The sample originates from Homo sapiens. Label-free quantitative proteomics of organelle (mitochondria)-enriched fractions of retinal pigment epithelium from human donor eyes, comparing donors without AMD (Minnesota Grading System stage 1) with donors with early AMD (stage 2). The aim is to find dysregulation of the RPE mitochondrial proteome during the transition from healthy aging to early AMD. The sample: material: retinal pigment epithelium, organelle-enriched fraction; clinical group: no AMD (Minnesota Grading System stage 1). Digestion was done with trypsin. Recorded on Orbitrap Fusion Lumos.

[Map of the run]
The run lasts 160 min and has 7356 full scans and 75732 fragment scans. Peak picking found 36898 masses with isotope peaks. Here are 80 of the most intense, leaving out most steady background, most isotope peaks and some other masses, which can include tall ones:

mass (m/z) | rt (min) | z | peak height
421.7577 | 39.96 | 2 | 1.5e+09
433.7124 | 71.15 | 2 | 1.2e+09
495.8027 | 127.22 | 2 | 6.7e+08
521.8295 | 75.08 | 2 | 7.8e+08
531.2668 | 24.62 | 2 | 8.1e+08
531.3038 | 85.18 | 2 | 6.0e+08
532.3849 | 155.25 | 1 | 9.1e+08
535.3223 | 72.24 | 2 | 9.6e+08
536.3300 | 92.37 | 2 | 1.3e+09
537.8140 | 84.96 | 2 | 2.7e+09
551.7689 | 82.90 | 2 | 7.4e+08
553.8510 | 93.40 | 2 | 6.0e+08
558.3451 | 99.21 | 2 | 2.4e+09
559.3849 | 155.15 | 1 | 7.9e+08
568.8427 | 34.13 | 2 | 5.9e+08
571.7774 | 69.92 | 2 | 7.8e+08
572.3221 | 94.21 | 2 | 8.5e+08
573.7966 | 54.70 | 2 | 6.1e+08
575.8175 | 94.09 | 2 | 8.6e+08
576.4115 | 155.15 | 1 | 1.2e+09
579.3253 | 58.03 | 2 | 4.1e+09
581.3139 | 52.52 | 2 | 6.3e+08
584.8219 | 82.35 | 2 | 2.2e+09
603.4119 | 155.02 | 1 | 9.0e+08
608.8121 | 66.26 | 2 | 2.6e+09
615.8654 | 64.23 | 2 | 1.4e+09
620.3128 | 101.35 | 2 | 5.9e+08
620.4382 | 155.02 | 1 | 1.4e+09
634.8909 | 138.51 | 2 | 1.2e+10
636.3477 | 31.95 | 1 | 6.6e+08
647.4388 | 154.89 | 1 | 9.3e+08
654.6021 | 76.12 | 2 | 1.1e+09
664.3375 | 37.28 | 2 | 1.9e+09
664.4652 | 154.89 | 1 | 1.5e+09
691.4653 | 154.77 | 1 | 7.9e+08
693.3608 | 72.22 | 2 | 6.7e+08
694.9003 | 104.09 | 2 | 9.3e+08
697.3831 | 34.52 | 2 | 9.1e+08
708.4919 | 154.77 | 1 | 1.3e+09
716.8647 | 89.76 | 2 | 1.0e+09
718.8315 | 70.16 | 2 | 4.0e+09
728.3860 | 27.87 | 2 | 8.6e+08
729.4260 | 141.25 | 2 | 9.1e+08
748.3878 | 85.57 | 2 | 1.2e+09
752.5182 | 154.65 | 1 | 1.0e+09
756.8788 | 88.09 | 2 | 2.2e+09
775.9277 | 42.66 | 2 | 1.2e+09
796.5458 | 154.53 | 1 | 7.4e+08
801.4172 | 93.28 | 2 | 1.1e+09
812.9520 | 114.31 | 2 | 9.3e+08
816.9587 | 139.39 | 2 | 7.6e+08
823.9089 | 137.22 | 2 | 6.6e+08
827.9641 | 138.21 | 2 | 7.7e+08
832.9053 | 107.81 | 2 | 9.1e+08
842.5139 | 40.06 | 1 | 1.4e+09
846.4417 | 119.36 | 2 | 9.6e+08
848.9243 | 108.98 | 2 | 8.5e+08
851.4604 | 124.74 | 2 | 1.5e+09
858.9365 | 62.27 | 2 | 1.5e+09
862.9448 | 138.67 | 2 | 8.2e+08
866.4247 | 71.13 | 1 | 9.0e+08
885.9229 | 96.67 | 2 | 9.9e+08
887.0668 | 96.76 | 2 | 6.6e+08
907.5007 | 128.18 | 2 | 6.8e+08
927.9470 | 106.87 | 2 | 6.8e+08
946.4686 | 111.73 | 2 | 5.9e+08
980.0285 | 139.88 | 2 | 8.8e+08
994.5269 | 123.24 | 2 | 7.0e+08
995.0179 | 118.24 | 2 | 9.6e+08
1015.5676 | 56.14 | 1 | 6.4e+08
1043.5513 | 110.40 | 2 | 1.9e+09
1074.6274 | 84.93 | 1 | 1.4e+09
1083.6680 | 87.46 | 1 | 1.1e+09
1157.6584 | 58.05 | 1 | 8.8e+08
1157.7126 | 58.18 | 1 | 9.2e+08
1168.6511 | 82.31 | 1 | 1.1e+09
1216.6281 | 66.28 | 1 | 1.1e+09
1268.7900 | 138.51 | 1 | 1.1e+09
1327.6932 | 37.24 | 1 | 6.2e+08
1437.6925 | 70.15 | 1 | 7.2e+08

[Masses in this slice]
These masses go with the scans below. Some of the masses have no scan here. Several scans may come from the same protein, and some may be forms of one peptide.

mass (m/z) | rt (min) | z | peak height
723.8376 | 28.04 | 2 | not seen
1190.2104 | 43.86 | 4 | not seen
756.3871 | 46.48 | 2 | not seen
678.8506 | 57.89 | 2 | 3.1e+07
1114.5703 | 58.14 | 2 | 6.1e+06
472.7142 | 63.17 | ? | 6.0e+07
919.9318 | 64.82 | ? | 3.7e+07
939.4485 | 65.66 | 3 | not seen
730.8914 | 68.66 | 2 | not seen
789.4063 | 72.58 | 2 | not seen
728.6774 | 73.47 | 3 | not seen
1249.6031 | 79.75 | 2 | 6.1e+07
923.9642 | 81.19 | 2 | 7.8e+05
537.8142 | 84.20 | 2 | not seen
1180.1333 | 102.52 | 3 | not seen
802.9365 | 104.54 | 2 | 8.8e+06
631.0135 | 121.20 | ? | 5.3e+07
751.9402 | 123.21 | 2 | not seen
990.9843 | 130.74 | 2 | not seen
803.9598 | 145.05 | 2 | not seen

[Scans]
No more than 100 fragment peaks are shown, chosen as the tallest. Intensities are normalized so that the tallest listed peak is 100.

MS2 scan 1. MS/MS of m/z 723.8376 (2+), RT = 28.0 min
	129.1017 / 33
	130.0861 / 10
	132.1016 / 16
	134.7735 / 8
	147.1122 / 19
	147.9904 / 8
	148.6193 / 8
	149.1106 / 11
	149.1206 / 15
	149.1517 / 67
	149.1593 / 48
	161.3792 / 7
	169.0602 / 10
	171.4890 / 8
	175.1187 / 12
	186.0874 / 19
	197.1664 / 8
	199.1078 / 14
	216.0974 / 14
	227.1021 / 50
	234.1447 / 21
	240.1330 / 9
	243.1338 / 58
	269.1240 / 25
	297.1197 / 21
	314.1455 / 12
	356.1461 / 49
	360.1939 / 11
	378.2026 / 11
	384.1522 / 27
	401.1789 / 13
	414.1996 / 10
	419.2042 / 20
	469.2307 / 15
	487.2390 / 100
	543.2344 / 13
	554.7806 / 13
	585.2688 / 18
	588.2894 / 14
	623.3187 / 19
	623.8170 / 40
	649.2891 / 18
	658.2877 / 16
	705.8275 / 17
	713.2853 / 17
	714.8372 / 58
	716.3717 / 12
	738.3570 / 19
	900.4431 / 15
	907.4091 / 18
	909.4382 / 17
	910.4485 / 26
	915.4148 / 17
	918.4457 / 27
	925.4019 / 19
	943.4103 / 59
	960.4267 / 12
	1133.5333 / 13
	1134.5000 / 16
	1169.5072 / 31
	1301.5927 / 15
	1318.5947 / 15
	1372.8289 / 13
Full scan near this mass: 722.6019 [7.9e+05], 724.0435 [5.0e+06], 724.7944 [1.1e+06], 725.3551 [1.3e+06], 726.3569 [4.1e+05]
Call: QGGASQSDKTPEEL
Est. probability: 0.99
Other possibilities: n/a
Source protein: Solute carrier family 2, facilitated glucose transporter member 1 (SLC2A1, P11166)
Identified fragments:
132.1016 y1
169.0602 b2-NH3
186.0874 b2
199.1078 int TP
216.0974 int SQ
227.1021 int PE
243.1338 y2-H2O
297.1197 b4-NH3
314.1455 b4
356.1461 int PEE
384.1522 b5-NH3
401.1789 b5
469.2307 y4-H2O
487.2390 y4
585.2688 b12-NH3 2+
588.2894 y5
649.2891 b13-H2O 2+
658.2877 b13 2+
713.2853 b8-H2O
714.8372 precursor-H2O 2+
716.3717 y6
900.4431 y8-H2O
918.4457 y8
943.4103 b10-NH3
960.4267 b10
1133.5333 y10
1169.5072 b12-NH3
1301.5927 y13-NH3
1318.5947 y13

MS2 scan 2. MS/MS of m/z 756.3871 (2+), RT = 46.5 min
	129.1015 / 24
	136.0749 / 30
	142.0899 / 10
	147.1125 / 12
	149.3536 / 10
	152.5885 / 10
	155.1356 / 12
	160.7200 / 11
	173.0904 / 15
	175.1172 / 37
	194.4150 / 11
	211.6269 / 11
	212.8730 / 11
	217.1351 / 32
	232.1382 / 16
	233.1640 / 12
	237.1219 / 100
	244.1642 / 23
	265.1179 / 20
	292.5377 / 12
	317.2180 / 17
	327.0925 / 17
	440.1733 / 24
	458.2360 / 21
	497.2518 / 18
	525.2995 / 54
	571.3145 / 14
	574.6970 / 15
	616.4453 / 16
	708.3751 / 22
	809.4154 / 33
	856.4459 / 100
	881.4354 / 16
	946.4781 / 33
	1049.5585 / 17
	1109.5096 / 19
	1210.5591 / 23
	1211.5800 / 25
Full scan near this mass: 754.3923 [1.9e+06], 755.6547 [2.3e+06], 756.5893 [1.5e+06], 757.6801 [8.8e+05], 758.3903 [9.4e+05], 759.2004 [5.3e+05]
Call: TAVFFHTHLPEGR
Est. probability: 0.99
Other possibilities: n/a
Source protein: GPI alpha-1,2-mannosyltransferase 3 (PIGB, Q92521)
Identified fragments:
173.0904 b2
175.1172 y1
232.1382 y2
244.1642 a3
458.2360 y4
571.3145 y5
708.3751 y6
809.4154 y7
946.4781 y8

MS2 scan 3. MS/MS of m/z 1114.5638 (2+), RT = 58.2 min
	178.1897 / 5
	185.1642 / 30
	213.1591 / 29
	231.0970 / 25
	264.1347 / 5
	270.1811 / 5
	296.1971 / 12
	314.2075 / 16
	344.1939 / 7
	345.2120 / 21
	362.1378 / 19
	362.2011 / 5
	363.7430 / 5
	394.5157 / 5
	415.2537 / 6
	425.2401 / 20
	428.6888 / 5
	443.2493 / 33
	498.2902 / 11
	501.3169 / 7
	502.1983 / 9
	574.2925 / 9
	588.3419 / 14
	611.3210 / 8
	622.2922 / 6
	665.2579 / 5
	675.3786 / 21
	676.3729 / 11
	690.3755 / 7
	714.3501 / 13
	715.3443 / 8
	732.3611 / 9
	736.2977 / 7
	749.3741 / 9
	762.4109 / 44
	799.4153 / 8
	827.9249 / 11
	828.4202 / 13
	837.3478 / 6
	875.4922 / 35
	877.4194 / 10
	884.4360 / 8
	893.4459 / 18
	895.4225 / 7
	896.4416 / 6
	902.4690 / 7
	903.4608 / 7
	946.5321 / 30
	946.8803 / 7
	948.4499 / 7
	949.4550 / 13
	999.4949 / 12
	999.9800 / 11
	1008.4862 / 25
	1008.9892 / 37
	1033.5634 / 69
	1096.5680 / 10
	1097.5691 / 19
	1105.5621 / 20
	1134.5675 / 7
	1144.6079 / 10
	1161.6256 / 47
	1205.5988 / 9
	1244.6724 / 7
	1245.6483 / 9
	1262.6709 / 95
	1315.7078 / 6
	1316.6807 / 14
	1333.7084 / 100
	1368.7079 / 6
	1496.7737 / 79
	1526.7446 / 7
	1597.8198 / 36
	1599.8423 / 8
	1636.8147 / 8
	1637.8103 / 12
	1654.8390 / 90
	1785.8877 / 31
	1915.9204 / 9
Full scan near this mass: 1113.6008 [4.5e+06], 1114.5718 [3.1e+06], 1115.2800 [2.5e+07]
Call: LVTEMGTYATQSALSSSRPTK
Est. probability: 0.99
Other possibilities: n/a
Source protein: Coatomer subunit beta (COPB1, P53618)
Identified fragments:
185.1642 a2
213.1591 b2
231.0970 int TE
296.1971 b3-H2O
314.2075 b3
345.2120 y3
362.1378 int TEM
415.2537 a4
425.2401 b4-H2O
443.2493 b4
501.3169 y4
574.2925 b5
588.3419 y5
675.3786 y6
714.3501 b7-H2O
732.3611 b7
762.4109 y7
799.4153 y15 2+
827.9249 y16 2+
828.4202 y16 2+ iso1
875.4922 y8
877.4194 b8-H2O
884.4360 y17-H2O 2+
893.4459 y17 2+
895.4225 b8
946.5321 y9
948.4499 b9-H2O
949.4550 y18-NH3 2+
999.4949 y19-H2O 2+
999.9800 y19-NH3 2+
1008.4862 y19 2+
1008.9892 y19 2+ iso1
1033.5634 y10
1105.5621 precursor-H2O 2+
1144.6079 y11-NH3
1161.6256 y11
1244.6724 y12-H2O
1245.6483 y12-NH3
1262.6709 y12
1315.7078 y13-H2O
1316.6807 y13-NH3
1333.7084 y13
1496.7737 y14
1597.8198 y15
1636.8147 y16-H2O
1637.8103 y16-NH3
1654.8390 y16
1785.8877 y17

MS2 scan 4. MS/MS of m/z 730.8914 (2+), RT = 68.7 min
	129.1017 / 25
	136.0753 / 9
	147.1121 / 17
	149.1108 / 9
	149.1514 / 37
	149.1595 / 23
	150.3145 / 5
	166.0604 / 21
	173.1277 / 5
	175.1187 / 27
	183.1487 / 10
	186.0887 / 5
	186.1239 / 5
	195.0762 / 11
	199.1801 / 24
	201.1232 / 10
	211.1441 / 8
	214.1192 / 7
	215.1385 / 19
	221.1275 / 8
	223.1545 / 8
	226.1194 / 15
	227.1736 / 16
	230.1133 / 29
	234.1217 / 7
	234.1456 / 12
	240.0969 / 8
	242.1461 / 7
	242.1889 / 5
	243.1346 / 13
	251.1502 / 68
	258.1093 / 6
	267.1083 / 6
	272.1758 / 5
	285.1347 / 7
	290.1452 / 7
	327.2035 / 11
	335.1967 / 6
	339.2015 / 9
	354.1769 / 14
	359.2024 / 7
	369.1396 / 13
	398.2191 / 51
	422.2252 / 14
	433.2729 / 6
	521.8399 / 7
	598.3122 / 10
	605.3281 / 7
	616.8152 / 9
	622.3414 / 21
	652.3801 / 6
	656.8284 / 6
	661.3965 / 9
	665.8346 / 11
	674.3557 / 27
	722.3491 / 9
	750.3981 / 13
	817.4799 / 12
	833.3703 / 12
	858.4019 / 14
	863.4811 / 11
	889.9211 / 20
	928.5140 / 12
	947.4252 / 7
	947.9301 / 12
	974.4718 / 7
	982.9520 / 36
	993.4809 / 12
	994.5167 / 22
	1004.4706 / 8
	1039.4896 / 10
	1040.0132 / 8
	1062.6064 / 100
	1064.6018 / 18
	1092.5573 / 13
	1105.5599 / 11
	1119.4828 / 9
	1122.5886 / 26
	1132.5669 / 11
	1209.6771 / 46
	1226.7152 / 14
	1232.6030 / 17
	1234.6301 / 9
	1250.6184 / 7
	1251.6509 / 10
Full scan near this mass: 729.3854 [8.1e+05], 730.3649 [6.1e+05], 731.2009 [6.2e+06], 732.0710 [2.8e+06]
Call: LPQQMLQSLSTSK
Est. probability: 0.99
Other possibilities: n/a
Source protein: Cullin-7 (CUL7, Q14999)
Identified fragments:
129.1017 y1-H2O
147.1121 y1
183.1487 a2
211.1441 b2
234.1456 y2
335.1967 y3
339.2015 b3
422.2252 y4
598.3122 b5
616.8152 y11-H2O 2+
622.3414 y6
665.8346 y12-NH3 2+
674.3557 y12 2+
750.3981 y7
863.4811 y8
994.5167 y9
1105.5599 y10-NH3
1122.5886 y10
1250.6184 y11

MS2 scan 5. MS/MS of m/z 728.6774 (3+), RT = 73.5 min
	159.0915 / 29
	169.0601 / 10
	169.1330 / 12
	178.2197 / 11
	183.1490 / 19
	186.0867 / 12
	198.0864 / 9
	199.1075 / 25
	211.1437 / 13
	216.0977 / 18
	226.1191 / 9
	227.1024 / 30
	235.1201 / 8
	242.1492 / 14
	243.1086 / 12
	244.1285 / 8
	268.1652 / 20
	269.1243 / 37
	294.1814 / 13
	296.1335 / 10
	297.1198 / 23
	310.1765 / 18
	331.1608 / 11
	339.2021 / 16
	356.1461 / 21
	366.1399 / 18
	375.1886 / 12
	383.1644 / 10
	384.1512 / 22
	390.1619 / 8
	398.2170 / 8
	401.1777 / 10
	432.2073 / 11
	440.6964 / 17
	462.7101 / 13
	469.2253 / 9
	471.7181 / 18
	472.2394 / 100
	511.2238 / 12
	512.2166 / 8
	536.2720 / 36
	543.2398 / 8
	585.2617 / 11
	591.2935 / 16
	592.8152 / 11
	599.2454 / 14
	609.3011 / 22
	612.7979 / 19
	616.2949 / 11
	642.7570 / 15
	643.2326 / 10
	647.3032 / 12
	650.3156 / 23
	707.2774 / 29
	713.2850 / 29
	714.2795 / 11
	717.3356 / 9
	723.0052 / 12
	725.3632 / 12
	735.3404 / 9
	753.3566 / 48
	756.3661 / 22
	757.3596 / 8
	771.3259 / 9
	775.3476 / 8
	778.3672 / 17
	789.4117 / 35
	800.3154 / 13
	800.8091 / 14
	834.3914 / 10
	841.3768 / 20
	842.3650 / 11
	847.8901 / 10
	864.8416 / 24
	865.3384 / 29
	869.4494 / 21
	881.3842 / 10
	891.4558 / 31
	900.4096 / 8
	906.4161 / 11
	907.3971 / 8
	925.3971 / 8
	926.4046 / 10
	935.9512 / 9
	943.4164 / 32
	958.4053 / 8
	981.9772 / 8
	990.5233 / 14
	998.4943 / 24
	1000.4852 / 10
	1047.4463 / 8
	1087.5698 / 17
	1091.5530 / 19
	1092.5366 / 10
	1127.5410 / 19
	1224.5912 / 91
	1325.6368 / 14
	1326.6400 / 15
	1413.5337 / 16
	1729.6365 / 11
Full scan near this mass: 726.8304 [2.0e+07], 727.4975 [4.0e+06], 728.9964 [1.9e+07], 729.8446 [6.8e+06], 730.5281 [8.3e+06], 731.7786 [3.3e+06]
Against scan 1, the neutral mass is about 737.35 Da heavier. Shared peaks include scan 1's b2 and b5. Shifted by that mass: that scan's y1 to 869.4494 (y8 here), y4 to 1224.5912 (y11 here), y5 to 1325.6368 (y12 here).
Call: QGGASQSDKTPEELFHPLGAD
Est. probability: 0.99
Other possibilities: n/a
Source protein: Solute carrier family 2, facilitated glucose transporter member 1 (SLC2A1, P11166)
Identified fragments:
169.0601 b2-NH3
186.0867 b2
198.0864 int GAS-H2O
216.0977 int GAS
242.1492 int LGA
243.1086 b3
268.1652 int PLG
296.1335 b4-H2O
297.1198 b4-NH3
331.1608 int SDK
339.2021 int PLGA
356.1461 int PEE
375.1886 y4
383.1644 b5-H2O
384.1512 b5-NH3
398.2170 int LFH
401.1777 b5
432.2073 int SDKT
469.2253 int PEEL
471.7181 b10-H2O 2+
472.2394 y5
511.2238 b6-H2O
585.2617 b12-NH3 2+
591.2935 y6-H2O
599.2454 b7-NH3
609.3011 y6
612.7979 y11 2+
616.2949 int PEELF
713.2850 b8-H2O
723.0052 precursor-NH3 3+
753.3566 int PEELFH
756.3661 y7
841.3768 b9-H2O
842.3650 b9-NH3
847.8901 b16-H2O 2+
869.4494 y8
935.9512 y17 2+
943.4164 b10-NH3
998.4943 y9
1127.5410 y10
1224.5912 y11
1325.6368 y12
1326.6400 y12 iso1

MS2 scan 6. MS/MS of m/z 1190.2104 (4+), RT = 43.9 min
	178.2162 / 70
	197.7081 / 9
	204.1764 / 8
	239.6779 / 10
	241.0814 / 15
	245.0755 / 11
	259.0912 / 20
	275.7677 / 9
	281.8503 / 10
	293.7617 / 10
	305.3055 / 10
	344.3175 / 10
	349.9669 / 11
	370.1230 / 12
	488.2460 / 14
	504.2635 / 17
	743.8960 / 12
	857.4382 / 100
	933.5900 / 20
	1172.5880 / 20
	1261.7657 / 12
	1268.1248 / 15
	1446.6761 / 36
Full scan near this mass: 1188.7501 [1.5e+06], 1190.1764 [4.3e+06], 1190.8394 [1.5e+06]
Call: no confident match

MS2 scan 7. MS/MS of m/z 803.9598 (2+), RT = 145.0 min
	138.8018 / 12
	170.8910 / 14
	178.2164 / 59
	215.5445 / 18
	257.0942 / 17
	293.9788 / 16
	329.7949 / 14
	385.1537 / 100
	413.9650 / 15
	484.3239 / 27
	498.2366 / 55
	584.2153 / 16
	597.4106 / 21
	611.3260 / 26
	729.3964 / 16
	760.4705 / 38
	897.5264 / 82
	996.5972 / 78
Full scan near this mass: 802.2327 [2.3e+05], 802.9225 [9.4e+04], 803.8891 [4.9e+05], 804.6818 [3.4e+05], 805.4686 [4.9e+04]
Call: C[Pyro-carbamidomethyl]LQLIVHYIPVIR
Est. probability: 0.75
Other possibilities: n/a
Source protein: Vacuolar protein sorting-associated protein 54 (VPS54, Q9P1Q0), if the peptide is right
Identified fragments:
257.0942 b2
385.1537 b3
484.3239 y4
498.2366 b4
597.4106 y5
611.3260 b5
760.4705 y6
897.5264 y7
996.5972 y8

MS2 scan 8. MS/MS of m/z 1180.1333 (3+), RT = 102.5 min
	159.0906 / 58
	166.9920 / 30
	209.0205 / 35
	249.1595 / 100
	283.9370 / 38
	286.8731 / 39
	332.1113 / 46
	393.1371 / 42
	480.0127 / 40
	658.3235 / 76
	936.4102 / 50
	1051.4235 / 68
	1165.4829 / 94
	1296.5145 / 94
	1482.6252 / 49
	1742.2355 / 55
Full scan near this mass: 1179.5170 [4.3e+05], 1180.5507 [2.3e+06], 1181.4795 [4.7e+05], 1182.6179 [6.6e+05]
Call: LYSEDYDDNYDYLESGNWMNDYDSTSHAR
Est. probability: 0.60
Other possibilities: n/a
Source protein: Phosphorylase b kinase regulatory subunit alpha, skeletal muscle isoform (PHKA1, P46020), if the peptide is right
Identified fragments:
159.0906 imm. W
249.1595 a2
393.1371 int DNY
658.3235 y6
936.4102 y8
1051.4235 y9
1165.4829 y10
1296.5145 y11
1482.6252 y12

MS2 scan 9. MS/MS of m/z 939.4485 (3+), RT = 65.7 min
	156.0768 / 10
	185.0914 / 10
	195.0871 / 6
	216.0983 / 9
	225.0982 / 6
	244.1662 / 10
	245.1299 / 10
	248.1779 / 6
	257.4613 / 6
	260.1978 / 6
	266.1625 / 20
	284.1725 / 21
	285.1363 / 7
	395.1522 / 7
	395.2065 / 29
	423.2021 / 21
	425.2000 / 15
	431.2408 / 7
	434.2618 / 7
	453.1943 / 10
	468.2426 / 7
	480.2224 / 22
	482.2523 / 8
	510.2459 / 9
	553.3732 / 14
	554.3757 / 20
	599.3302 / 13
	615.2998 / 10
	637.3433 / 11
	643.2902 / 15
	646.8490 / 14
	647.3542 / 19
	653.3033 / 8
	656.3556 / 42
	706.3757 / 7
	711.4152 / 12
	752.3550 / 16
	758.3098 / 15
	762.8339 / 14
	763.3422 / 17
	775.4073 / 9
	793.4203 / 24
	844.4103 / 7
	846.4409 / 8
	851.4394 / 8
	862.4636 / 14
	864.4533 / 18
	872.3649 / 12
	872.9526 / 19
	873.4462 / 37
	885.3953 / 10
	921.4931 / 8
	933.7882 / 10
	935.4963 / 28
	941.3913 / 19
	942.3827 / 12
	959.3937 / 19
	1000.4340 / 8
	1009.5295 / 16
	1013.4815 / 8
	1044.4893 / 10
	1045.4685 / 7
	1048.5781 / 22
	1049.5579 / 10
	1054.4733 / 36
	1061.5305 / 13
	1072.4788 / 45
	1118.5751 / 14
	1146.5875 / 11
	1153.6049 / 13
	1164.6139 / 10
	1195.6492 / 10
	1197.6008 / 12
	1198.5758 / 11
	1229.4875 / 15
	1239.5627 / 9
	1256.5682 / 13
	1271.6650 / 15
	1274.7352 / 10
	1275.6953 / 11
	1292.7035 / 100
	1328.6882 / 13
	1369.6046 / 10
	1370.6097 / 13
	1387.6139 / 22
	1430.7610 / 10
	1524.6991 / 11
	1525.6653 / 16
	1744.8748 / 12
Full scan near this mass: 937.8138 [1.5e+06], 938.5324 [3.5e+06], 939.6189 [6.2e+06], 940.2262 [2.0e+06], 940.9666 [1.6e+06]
Call: LGDHGYDNSLPSMHPFLAAHGPAFHK
Est. probability: 0.99
Other possibilities: n/a
Source protein: Bis(5'-adenosyl)-triphosphatase ENPP4 (ENPP4, Q9Y6X5)
Identified fragments:
195.0871 int HG
245.1299 int PF
266.1625 y2-H2O
284.1725 y2
285.1363 int FH
395.2065 a4
423.2021 b4
431.2408 y3
453.1943 int PSMH
468.2426 y9 2+
480.2224 b5
599.3302 y5
643.2902 b6
646.8490 y12 2+
647.3542 y12 2+ iso1
656.3556 y6
758.3098 b7
762.8339 b14 2+
763.3422 b14 2+ iso1
793.4203 y7
844.4103 y23 3+
864.4533 y8
872.3649 b8
872.9526 y16 2+
933.7882 precursor-NH3 3+
935.4963 y9
941.3913 b9-H2O
942.3827 b9-NH3
959.3937 b9
1044.4893 a10
1048.5781 y10
1054.4733 b10-H2O
1072.4788 b10
1195.6492 y11
1197.6008 y22 2+
1239.5627 b12-NH3
1256.5682 b12
1275.6953 y12-NH3
1292.7035 y12
1369.6046 b13-H2O
1370.6097 b13-H2O iso1
1387.6139 b13
1744.8748 y16

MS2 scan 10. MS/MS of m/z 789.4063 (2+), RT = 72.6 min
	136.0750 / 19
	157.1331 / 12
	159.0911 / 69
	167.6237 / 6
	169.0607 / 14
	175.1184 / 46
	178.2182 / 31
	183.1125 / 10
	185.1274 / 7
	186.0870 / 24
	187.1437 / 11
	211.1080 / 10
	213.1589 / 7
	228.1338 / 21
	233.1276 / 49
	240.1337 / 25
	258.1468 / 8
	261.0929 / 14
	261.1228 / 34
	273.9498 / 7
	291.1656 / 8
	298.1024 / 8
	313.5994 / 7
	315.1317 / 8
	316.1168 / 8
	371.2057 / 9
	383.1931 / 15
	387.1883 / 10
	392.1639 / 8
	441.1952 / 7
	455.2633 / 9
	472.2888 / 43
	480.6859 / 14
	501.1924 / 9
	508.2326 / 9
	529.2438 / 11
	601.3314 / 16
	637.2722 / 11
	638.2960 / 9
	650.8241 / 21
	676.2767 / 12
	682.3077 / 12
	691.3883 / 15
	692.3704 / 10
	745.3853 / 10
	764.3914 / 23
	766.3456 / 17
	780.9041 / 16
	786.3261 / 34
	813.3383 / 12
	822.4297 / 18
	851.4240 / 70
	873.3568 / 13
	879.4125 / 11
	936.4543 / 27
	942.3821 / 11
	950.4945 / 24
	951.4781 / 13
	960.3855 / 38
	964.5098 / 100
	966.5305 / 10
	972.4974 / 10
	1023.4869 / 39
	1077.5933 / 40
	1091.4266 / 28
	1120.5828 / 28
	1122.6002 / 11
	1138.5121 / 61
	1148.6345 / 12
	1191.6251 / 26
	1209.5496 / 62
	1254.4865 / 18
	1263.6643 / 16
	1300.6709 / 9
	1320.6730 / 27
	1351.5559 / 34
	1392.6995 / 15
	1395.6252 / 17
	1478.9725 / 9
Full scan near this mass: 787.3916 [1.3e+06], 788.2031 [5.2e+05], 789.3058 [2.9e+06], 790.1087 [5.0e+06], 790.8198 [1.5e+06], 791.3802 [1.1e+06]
Call: EKEAGLQMFGQLAR
Est. probability: 0.99
Other possibilities: n/a
Source protein: Ubiquitin conjugation factor E4 A (UBE4A, Q14139)
Identified fragments:
175.1184 y1
240.1337 b2-H2O
258.1468 b2
387.1883 b3
441.1952 b4-NH3
691.3883 y6
780.9041 precursor-NH3 2+
822.4297 y7
950.4945 y8
1120.5828 y10
1191.6251 y11
1320.6730 y12
Probable co-eluting peptide: ALWADSGIQNAYDR (2+), giving b2 185.1274, b3 371.2057, y6 766.3456, y8 936.4543, y9 1023.4869, y10 1138.5121, y11 1209.5496, y12 1395.6252

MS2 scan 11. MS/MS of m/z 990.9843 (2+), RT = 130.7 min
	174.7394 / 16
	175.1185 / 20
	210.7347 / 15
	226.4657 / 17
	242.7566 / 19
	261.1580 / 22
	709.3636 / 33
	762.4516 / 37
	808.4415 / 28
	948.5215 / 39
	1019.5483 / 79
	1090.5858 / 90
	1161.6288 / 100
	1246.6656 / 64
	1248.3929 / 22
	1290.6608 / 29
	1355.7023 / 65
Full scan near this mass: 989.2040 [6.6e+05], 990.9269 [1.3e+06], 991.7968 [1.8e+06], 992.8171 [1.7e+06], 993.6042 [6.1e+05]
Call: FLSDNNEAAAADVLEFVR
Est. probability: 0.90
Other possibilities: n/a
Source protein: Coatomer subunit beta (COPB1, P53618)
Identified fragments:
175.1185 y1
261.1580 b2
762.4516 y6
948.5215 y8
1019.5483 y9
1090.5858 y10
1161.6288 y11
1290.6608 y12

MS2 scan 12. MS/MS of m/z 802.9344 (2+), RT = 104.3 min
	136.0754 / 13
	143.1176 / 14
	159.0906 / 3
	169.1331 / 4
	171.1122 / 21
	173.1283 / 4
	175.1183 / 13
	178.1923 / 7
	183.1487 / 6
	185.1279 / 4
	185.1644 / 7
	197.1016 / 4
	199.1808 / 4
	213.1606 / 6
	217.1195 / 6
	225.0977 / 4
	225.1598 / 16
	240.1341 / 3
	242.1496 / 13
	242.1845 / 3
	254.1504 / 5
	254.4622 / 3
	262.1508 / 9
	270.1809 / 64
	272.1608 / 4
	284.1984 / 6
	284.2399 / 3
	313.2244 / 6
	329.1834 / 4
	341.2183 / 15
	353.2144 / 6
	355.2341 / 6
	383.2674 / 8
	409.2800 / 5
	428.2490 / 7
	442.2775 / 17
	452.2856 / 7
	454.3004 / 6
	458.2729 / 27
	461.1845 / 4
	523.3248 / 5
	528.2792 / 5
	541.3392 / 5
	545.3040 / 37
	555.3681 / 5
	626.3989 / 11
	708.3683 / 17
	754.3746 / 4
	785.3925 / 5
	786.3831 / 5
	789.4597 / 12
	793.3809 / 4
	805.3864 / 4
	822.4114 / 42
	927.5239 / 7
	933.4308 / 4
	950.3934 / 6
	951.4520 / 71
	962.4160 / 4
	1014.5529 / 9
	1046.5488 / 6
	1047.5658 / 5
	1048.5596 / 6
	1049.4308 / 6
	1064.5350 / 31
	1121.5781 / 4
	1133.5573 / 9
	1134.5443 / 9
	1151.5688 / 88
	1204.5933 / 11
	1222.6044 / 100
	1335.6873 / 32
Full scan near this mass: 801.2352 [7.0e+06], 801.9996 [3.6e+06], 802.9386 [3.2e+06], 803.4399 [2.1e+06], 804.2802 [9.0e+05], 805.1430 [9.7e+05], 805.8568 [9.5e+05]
Call: no reliable match

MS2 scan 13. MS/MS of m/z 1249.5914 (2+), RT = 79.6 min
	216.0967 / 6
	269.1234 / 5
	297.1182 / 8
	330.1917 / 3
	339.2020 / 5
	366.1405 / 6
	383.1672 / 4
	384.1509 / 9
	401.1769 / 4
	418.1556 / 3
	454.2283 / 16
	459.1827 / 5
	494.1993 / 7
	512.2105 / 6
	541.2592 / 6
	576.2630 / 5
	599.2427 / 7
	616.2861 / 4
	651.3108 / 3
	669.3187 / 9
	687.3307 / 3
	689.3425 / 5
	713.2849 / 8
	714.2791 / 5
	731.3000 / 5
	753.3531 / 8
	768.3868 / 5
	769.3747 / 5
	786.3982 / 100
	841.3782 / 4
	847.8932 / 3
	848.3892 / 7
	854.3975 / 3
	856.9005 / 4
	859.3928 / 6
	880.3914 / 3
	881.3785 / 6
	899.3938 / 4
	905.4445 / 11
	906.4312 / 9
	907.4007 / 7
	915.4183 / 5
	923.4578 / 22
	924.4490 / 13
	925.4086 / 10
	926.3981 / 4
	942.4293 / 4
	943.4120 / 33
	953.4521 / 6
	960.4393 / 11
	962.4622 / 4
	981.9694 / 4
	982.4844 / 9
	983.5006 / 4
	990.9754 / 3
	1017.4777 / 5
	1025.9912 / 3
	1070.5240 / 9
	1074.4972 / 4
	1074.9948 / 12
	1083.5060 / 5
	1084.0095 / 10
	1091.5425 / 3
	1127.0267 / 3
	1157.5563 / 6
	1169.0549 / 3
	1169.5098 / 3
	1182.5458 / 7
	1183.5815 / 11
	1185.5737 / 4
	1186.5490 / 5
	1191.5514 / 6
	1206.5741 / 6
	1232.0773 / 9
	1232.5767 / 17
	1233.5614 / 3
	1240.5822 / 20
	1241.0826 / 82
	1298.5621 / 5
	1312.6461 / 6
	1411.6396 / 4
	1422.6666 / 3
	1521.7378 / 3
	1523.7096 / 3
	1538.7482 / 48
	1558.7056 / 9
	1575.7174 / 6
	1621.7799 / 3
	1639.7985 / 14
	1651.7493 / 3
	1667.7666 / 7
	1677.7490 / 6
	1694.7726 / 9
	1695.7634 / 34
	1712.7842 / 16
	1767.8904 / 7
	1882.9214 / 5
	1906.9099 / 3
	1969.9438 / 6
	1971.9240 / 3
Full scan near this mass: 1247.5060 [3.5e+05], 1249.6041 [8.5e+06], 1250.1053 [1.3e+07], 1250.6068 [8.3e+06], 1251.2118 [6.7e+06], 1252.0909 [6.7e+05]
Compared with scan 5, this peptide measures about 314.16 Da heavier. Recurring here: that scan's b5. Shifted by that mass: that scan's y4 to 689.3425 (y7 here), y5 to 786.3982 (y8 here), y6 to 923.4578 (y9 here), y7 to 1070.5240 (y10 here), y9 to 1312.6461 (y12 here).
Call: QGGASQSDKTPEELFHPLGADSQV
Est. probability: 0.99
Other possibilities: n/a
Source protein: Solute carrier family 2, facilitated glucose transporter member 1 (SLC2A1, P11166)
Identified fragments:
216.0967 int SQ
297.1182 b4-NH3
339.2020 int PLGA
383.1672 b5-H2O
384.1509 b5-NH3
401.1769 b5
418.1556 int SQSD
454.2283 int PLGAD
512.2105 b6-NH3
541.2592 int PLGADS
576.2630 y6
599.2427 b7-NH3
689.3425 y7
713.2849 b8-H2O
714.2791 b8-NH3
731.3000 b8
753.3531 int PEELFH
768.3868 y8-H2O
769.3747 y8-NH3
786.3982 y8
841.3782 b9-H2O
847.8932 b16-H2O 2+
848.3892 b16-NH3 2+
856.9005 b16 2+
859.3928 b9
905.4445 y9-H2O
906.4312 y9-NH3
923.4578 y9
942.4293 b10-H2O
943.4120 b10-NH3
953.4521 b18-NH3 2+
960.4393 b10
981.9694 b19-NH3 2+
1017.4777 b20-NH3 2+
1025.9912 b20 2+
1070.5240 y10
1074.4972 b21-H2O 2+
1074.9948 b21-NH3 2+
1083.5060 b21 2+
1084.0095 y20-H2O 2+
1127.0267 b22 2+
1169.5098 b12-NH3
1182.5458 b23-NH3 2+
1185.5737 y23 2+
1186.5490 b12
1240.5822 precursor-H2O 2+
1241.0826 precursor-NH3 2+
1298.5621 b13-NH3
1312.6461 y12
1411.6396 b14-NH3
1521.7378 y14-NH3
1538.7482 y14
1558.7056 b15-NH3
1575.7174 b15
1621.7799 y15-H2O
1639.7985 y15
1694.7726 b16-H2O
1695.7634 b16-NH3
1712.7842 b16
1767.8904 y16
1882.9214 y17
1969.9438 y18

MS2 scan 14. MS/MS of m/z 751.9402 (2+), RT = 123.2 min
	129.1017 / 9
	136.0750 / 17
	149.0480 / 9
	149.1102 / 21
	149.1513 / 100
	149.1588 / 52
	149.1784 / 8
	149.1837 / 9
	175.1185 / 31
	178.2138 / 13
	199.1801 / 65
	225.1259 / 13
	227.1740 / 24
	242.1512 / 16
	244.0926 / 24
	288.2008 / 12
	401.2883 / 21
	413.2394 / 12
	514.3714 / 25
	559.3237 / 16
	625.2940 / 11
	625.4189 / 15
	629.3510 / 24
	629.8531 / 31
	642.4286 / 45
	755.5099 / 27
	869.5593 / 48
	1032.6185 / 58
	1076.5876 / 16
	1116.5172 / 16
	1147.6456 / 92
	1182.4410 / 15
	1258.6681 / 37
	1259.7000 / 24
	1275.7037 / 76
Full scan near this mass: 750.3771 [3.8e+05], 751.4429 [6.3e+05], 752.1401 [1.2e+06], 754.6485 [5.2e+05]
Call: none found
Seems to contain ions of: ILQDYNLQILLR (2+), giving y1 175.1185, b2 227.1740, y2 288.2008, y3 401.2883, y4 514.3714, y5 642.4286, y6 755.5099, y7 869.5593, y8 1032.6185, y9 1147.6456, y10 1275.7037

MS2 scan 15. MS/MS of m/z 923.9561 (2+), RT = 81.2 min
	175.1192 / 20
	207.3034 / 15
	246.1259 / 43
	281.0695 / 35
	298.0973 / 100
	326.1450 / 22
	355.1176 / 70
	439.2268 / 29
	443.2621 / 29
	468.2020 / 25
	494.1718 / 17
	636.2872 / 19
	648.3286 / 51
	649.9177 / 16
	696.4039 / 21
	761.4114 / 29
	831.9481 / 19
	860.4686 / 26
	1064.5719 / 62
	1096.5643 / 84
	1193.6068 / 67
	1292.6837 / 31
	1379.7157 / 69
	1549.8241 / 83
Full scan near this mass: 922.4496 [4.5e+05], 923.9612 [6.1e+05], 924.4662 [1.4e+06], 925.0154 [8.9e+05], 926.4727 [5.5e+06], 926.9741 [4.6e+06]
Call: C[Carbamidomethyl]HGLSVEGFVLPSSTTR
Est. probability: 0.99
Other possibilities: n/a
Source protein: Phosphorylase b kinase regulatory subunit alpha, skeletal muscle isoform (PHKA1, P46020)
Identified fragments:
175.1192 y1
298.0973 b2
355.1176 b3
468.2020 b4
636.2872 b6-H2O
648.3286 y6
761.4114 y7
860.4686 y8
1064.5719 y10
1193.6068 y11
1292.6837 y12
1379.7157 y13
1549.8241 y15

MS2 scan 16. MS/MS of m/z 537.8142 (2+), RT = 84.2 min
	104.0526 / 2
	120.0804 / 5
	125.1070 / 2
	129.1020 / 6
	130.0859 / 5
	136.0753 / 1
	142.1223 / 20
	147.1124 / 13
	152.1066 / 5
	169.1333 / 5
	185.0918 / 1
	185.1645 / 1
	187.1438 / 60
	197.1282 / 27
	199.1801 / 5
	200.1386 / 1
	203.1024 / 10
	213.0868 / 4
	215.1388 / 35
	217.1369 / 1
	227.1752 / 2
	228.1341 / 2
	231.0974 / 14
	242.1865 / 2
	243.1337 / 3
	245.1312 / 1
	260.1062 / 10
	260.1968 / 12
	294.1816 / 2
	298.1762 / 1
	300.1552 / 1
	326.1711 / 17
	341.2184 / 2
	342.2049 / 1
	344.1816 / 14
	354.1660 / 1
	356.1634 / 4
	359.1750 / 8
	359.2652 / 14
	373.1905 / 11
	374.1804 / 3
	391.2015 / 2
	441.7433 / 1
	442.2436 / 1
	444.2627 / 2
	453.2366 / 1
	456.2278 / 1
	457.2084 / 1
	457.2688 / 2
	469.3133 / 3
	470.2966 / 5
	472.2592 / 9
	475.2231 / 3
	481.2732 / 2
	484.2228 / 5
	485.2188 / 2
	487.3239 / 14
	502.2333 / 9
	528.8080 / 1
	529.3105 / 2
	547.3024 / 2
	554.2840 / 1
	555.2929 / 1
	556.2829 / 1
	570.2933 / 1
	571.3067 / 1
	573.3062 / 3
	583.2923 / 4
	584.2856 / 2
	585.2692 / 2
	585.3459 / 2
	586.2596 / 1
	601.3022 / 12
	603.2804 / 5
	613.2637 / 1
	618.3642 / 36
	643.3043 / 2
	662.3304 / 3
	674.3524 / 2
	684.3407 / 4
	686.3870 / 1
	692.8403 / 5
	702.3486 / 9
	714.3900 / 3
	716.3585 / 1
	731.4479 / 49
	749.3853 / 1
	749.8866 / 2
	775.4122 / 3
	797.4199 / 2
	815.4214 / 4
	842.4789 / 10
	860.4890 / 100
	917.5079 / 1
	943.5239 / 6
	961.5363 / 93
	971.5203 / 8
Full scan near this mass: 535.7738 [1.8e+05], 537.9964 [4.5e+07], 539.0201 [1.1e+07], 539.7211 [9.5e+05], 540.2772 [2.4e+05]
Call: ITELMQVLK
Est. probability: 0.99
Other possibilities: n/a
Source protein: ATP-binding cassette sub-family D member 3 (ABCD3, P28288)
Identified fragments:
104.0526 imm. M
129.1020 y1-H2O
130.0859 y1-NH3
147.1124 y1
187.1438 a2
197.1282 b2-H2O
200.1386 int QV-CO
203.1024 int TE-CO
213.0868 int TE-H2O
215.1388 b2
217.1369 int LM-CO
228.1341 int QV
231.0974 int TE
242.1865 y2-H2O
243.1337 int EL
245.1312 int LM
260.1062 int MQ
260.1968 y2
326.1711 b3-H2O
341.2184 int QVL
344.1816 b3
359.1750 int MQV
359.2652 y3
373.1905 int LMQ
457.2688 b4
469.3133 y4-H2O
470.2966 y4-NH3
472.2592 int LMQV
475.2231 int TELM
481.2732 y8 2+
487.3239 y4
502.2333 int ELMQ
528.8080 precursor-H2O 2+
570.2933 b5-H2O
618.3642 y5
716.3585 b6
731.4479 y6
797.4199 b7-H2O
842.4789 y7-H2O
860.4890 y7
943.5239 y8-H2O
961.5363 y8

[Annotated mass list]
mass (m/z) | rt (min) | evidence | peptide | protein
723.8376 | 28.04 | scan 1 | QGGASQSDKTPEEL | SLC2A1
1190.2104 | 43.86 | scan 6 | unlabelled | -
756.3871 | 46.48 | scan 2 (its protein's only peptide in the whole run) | TAVFFHTHLPEGR | PIGB (rests on one peptide)
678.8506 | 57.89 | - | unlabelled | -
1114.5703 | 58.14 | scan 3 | LVTEMGTYATQSALSSSRPTK | COPB1
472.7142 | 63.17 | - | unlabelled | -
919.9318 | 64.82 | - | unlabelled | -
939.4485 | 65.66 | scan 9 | LGDHGYDNSLPSMHPFLAAHGPAFHK | ENPP4
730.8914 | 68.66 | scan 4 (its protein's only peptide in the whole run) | LPQQMLQSLSTSK | CUL7 (rests on one peptide)
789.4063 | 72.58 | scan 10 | EKEAGLQMFGQLAR | UBE4A
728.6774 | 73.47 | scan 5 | QGGASQSDKTPEELFHPLGAD | SLC2A1
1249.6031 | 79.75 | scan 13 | QGGASQSDKTPEELFHPLGADSQV | SLC2A1
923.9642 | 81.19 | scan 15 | C[Carbamidomethyl]HGLSVEGFVLPSSTTR | PHKA1
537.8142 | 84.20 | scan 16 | ITELMQVLK | ABCD3
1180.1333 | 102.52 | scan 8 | LYSEDYDDNYDYLESGNWMNDYDSTSHAR (uncertain) | PHKA1, if the peptide is right
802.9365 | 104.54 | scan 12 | unlabelled | -
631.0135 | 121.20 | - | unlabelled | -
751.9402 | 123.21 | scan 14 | unlabelled | -
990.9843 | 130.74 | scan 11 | FLSDNNEAAAADVLEFVR | COPB1
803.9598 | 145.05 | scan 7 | C[Pyro-carbamidomethyl]LQLIVHYIPVIR (uncertain) | VPS54, if the peptide is right

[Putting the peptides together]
- Scans 1, 5 and 13: 3 peptides of Solute carrier family 2, facilitated glucose transporter member 1 (SLC2A1, P11166). These scans cover residues 469-492 of its 492 residues.
- Scans 3 and 11: 2 peptides of Coatomer subunit beta (COPB1, P53618). These scans cover residues 408-425 and 514-534 of its 953 residues.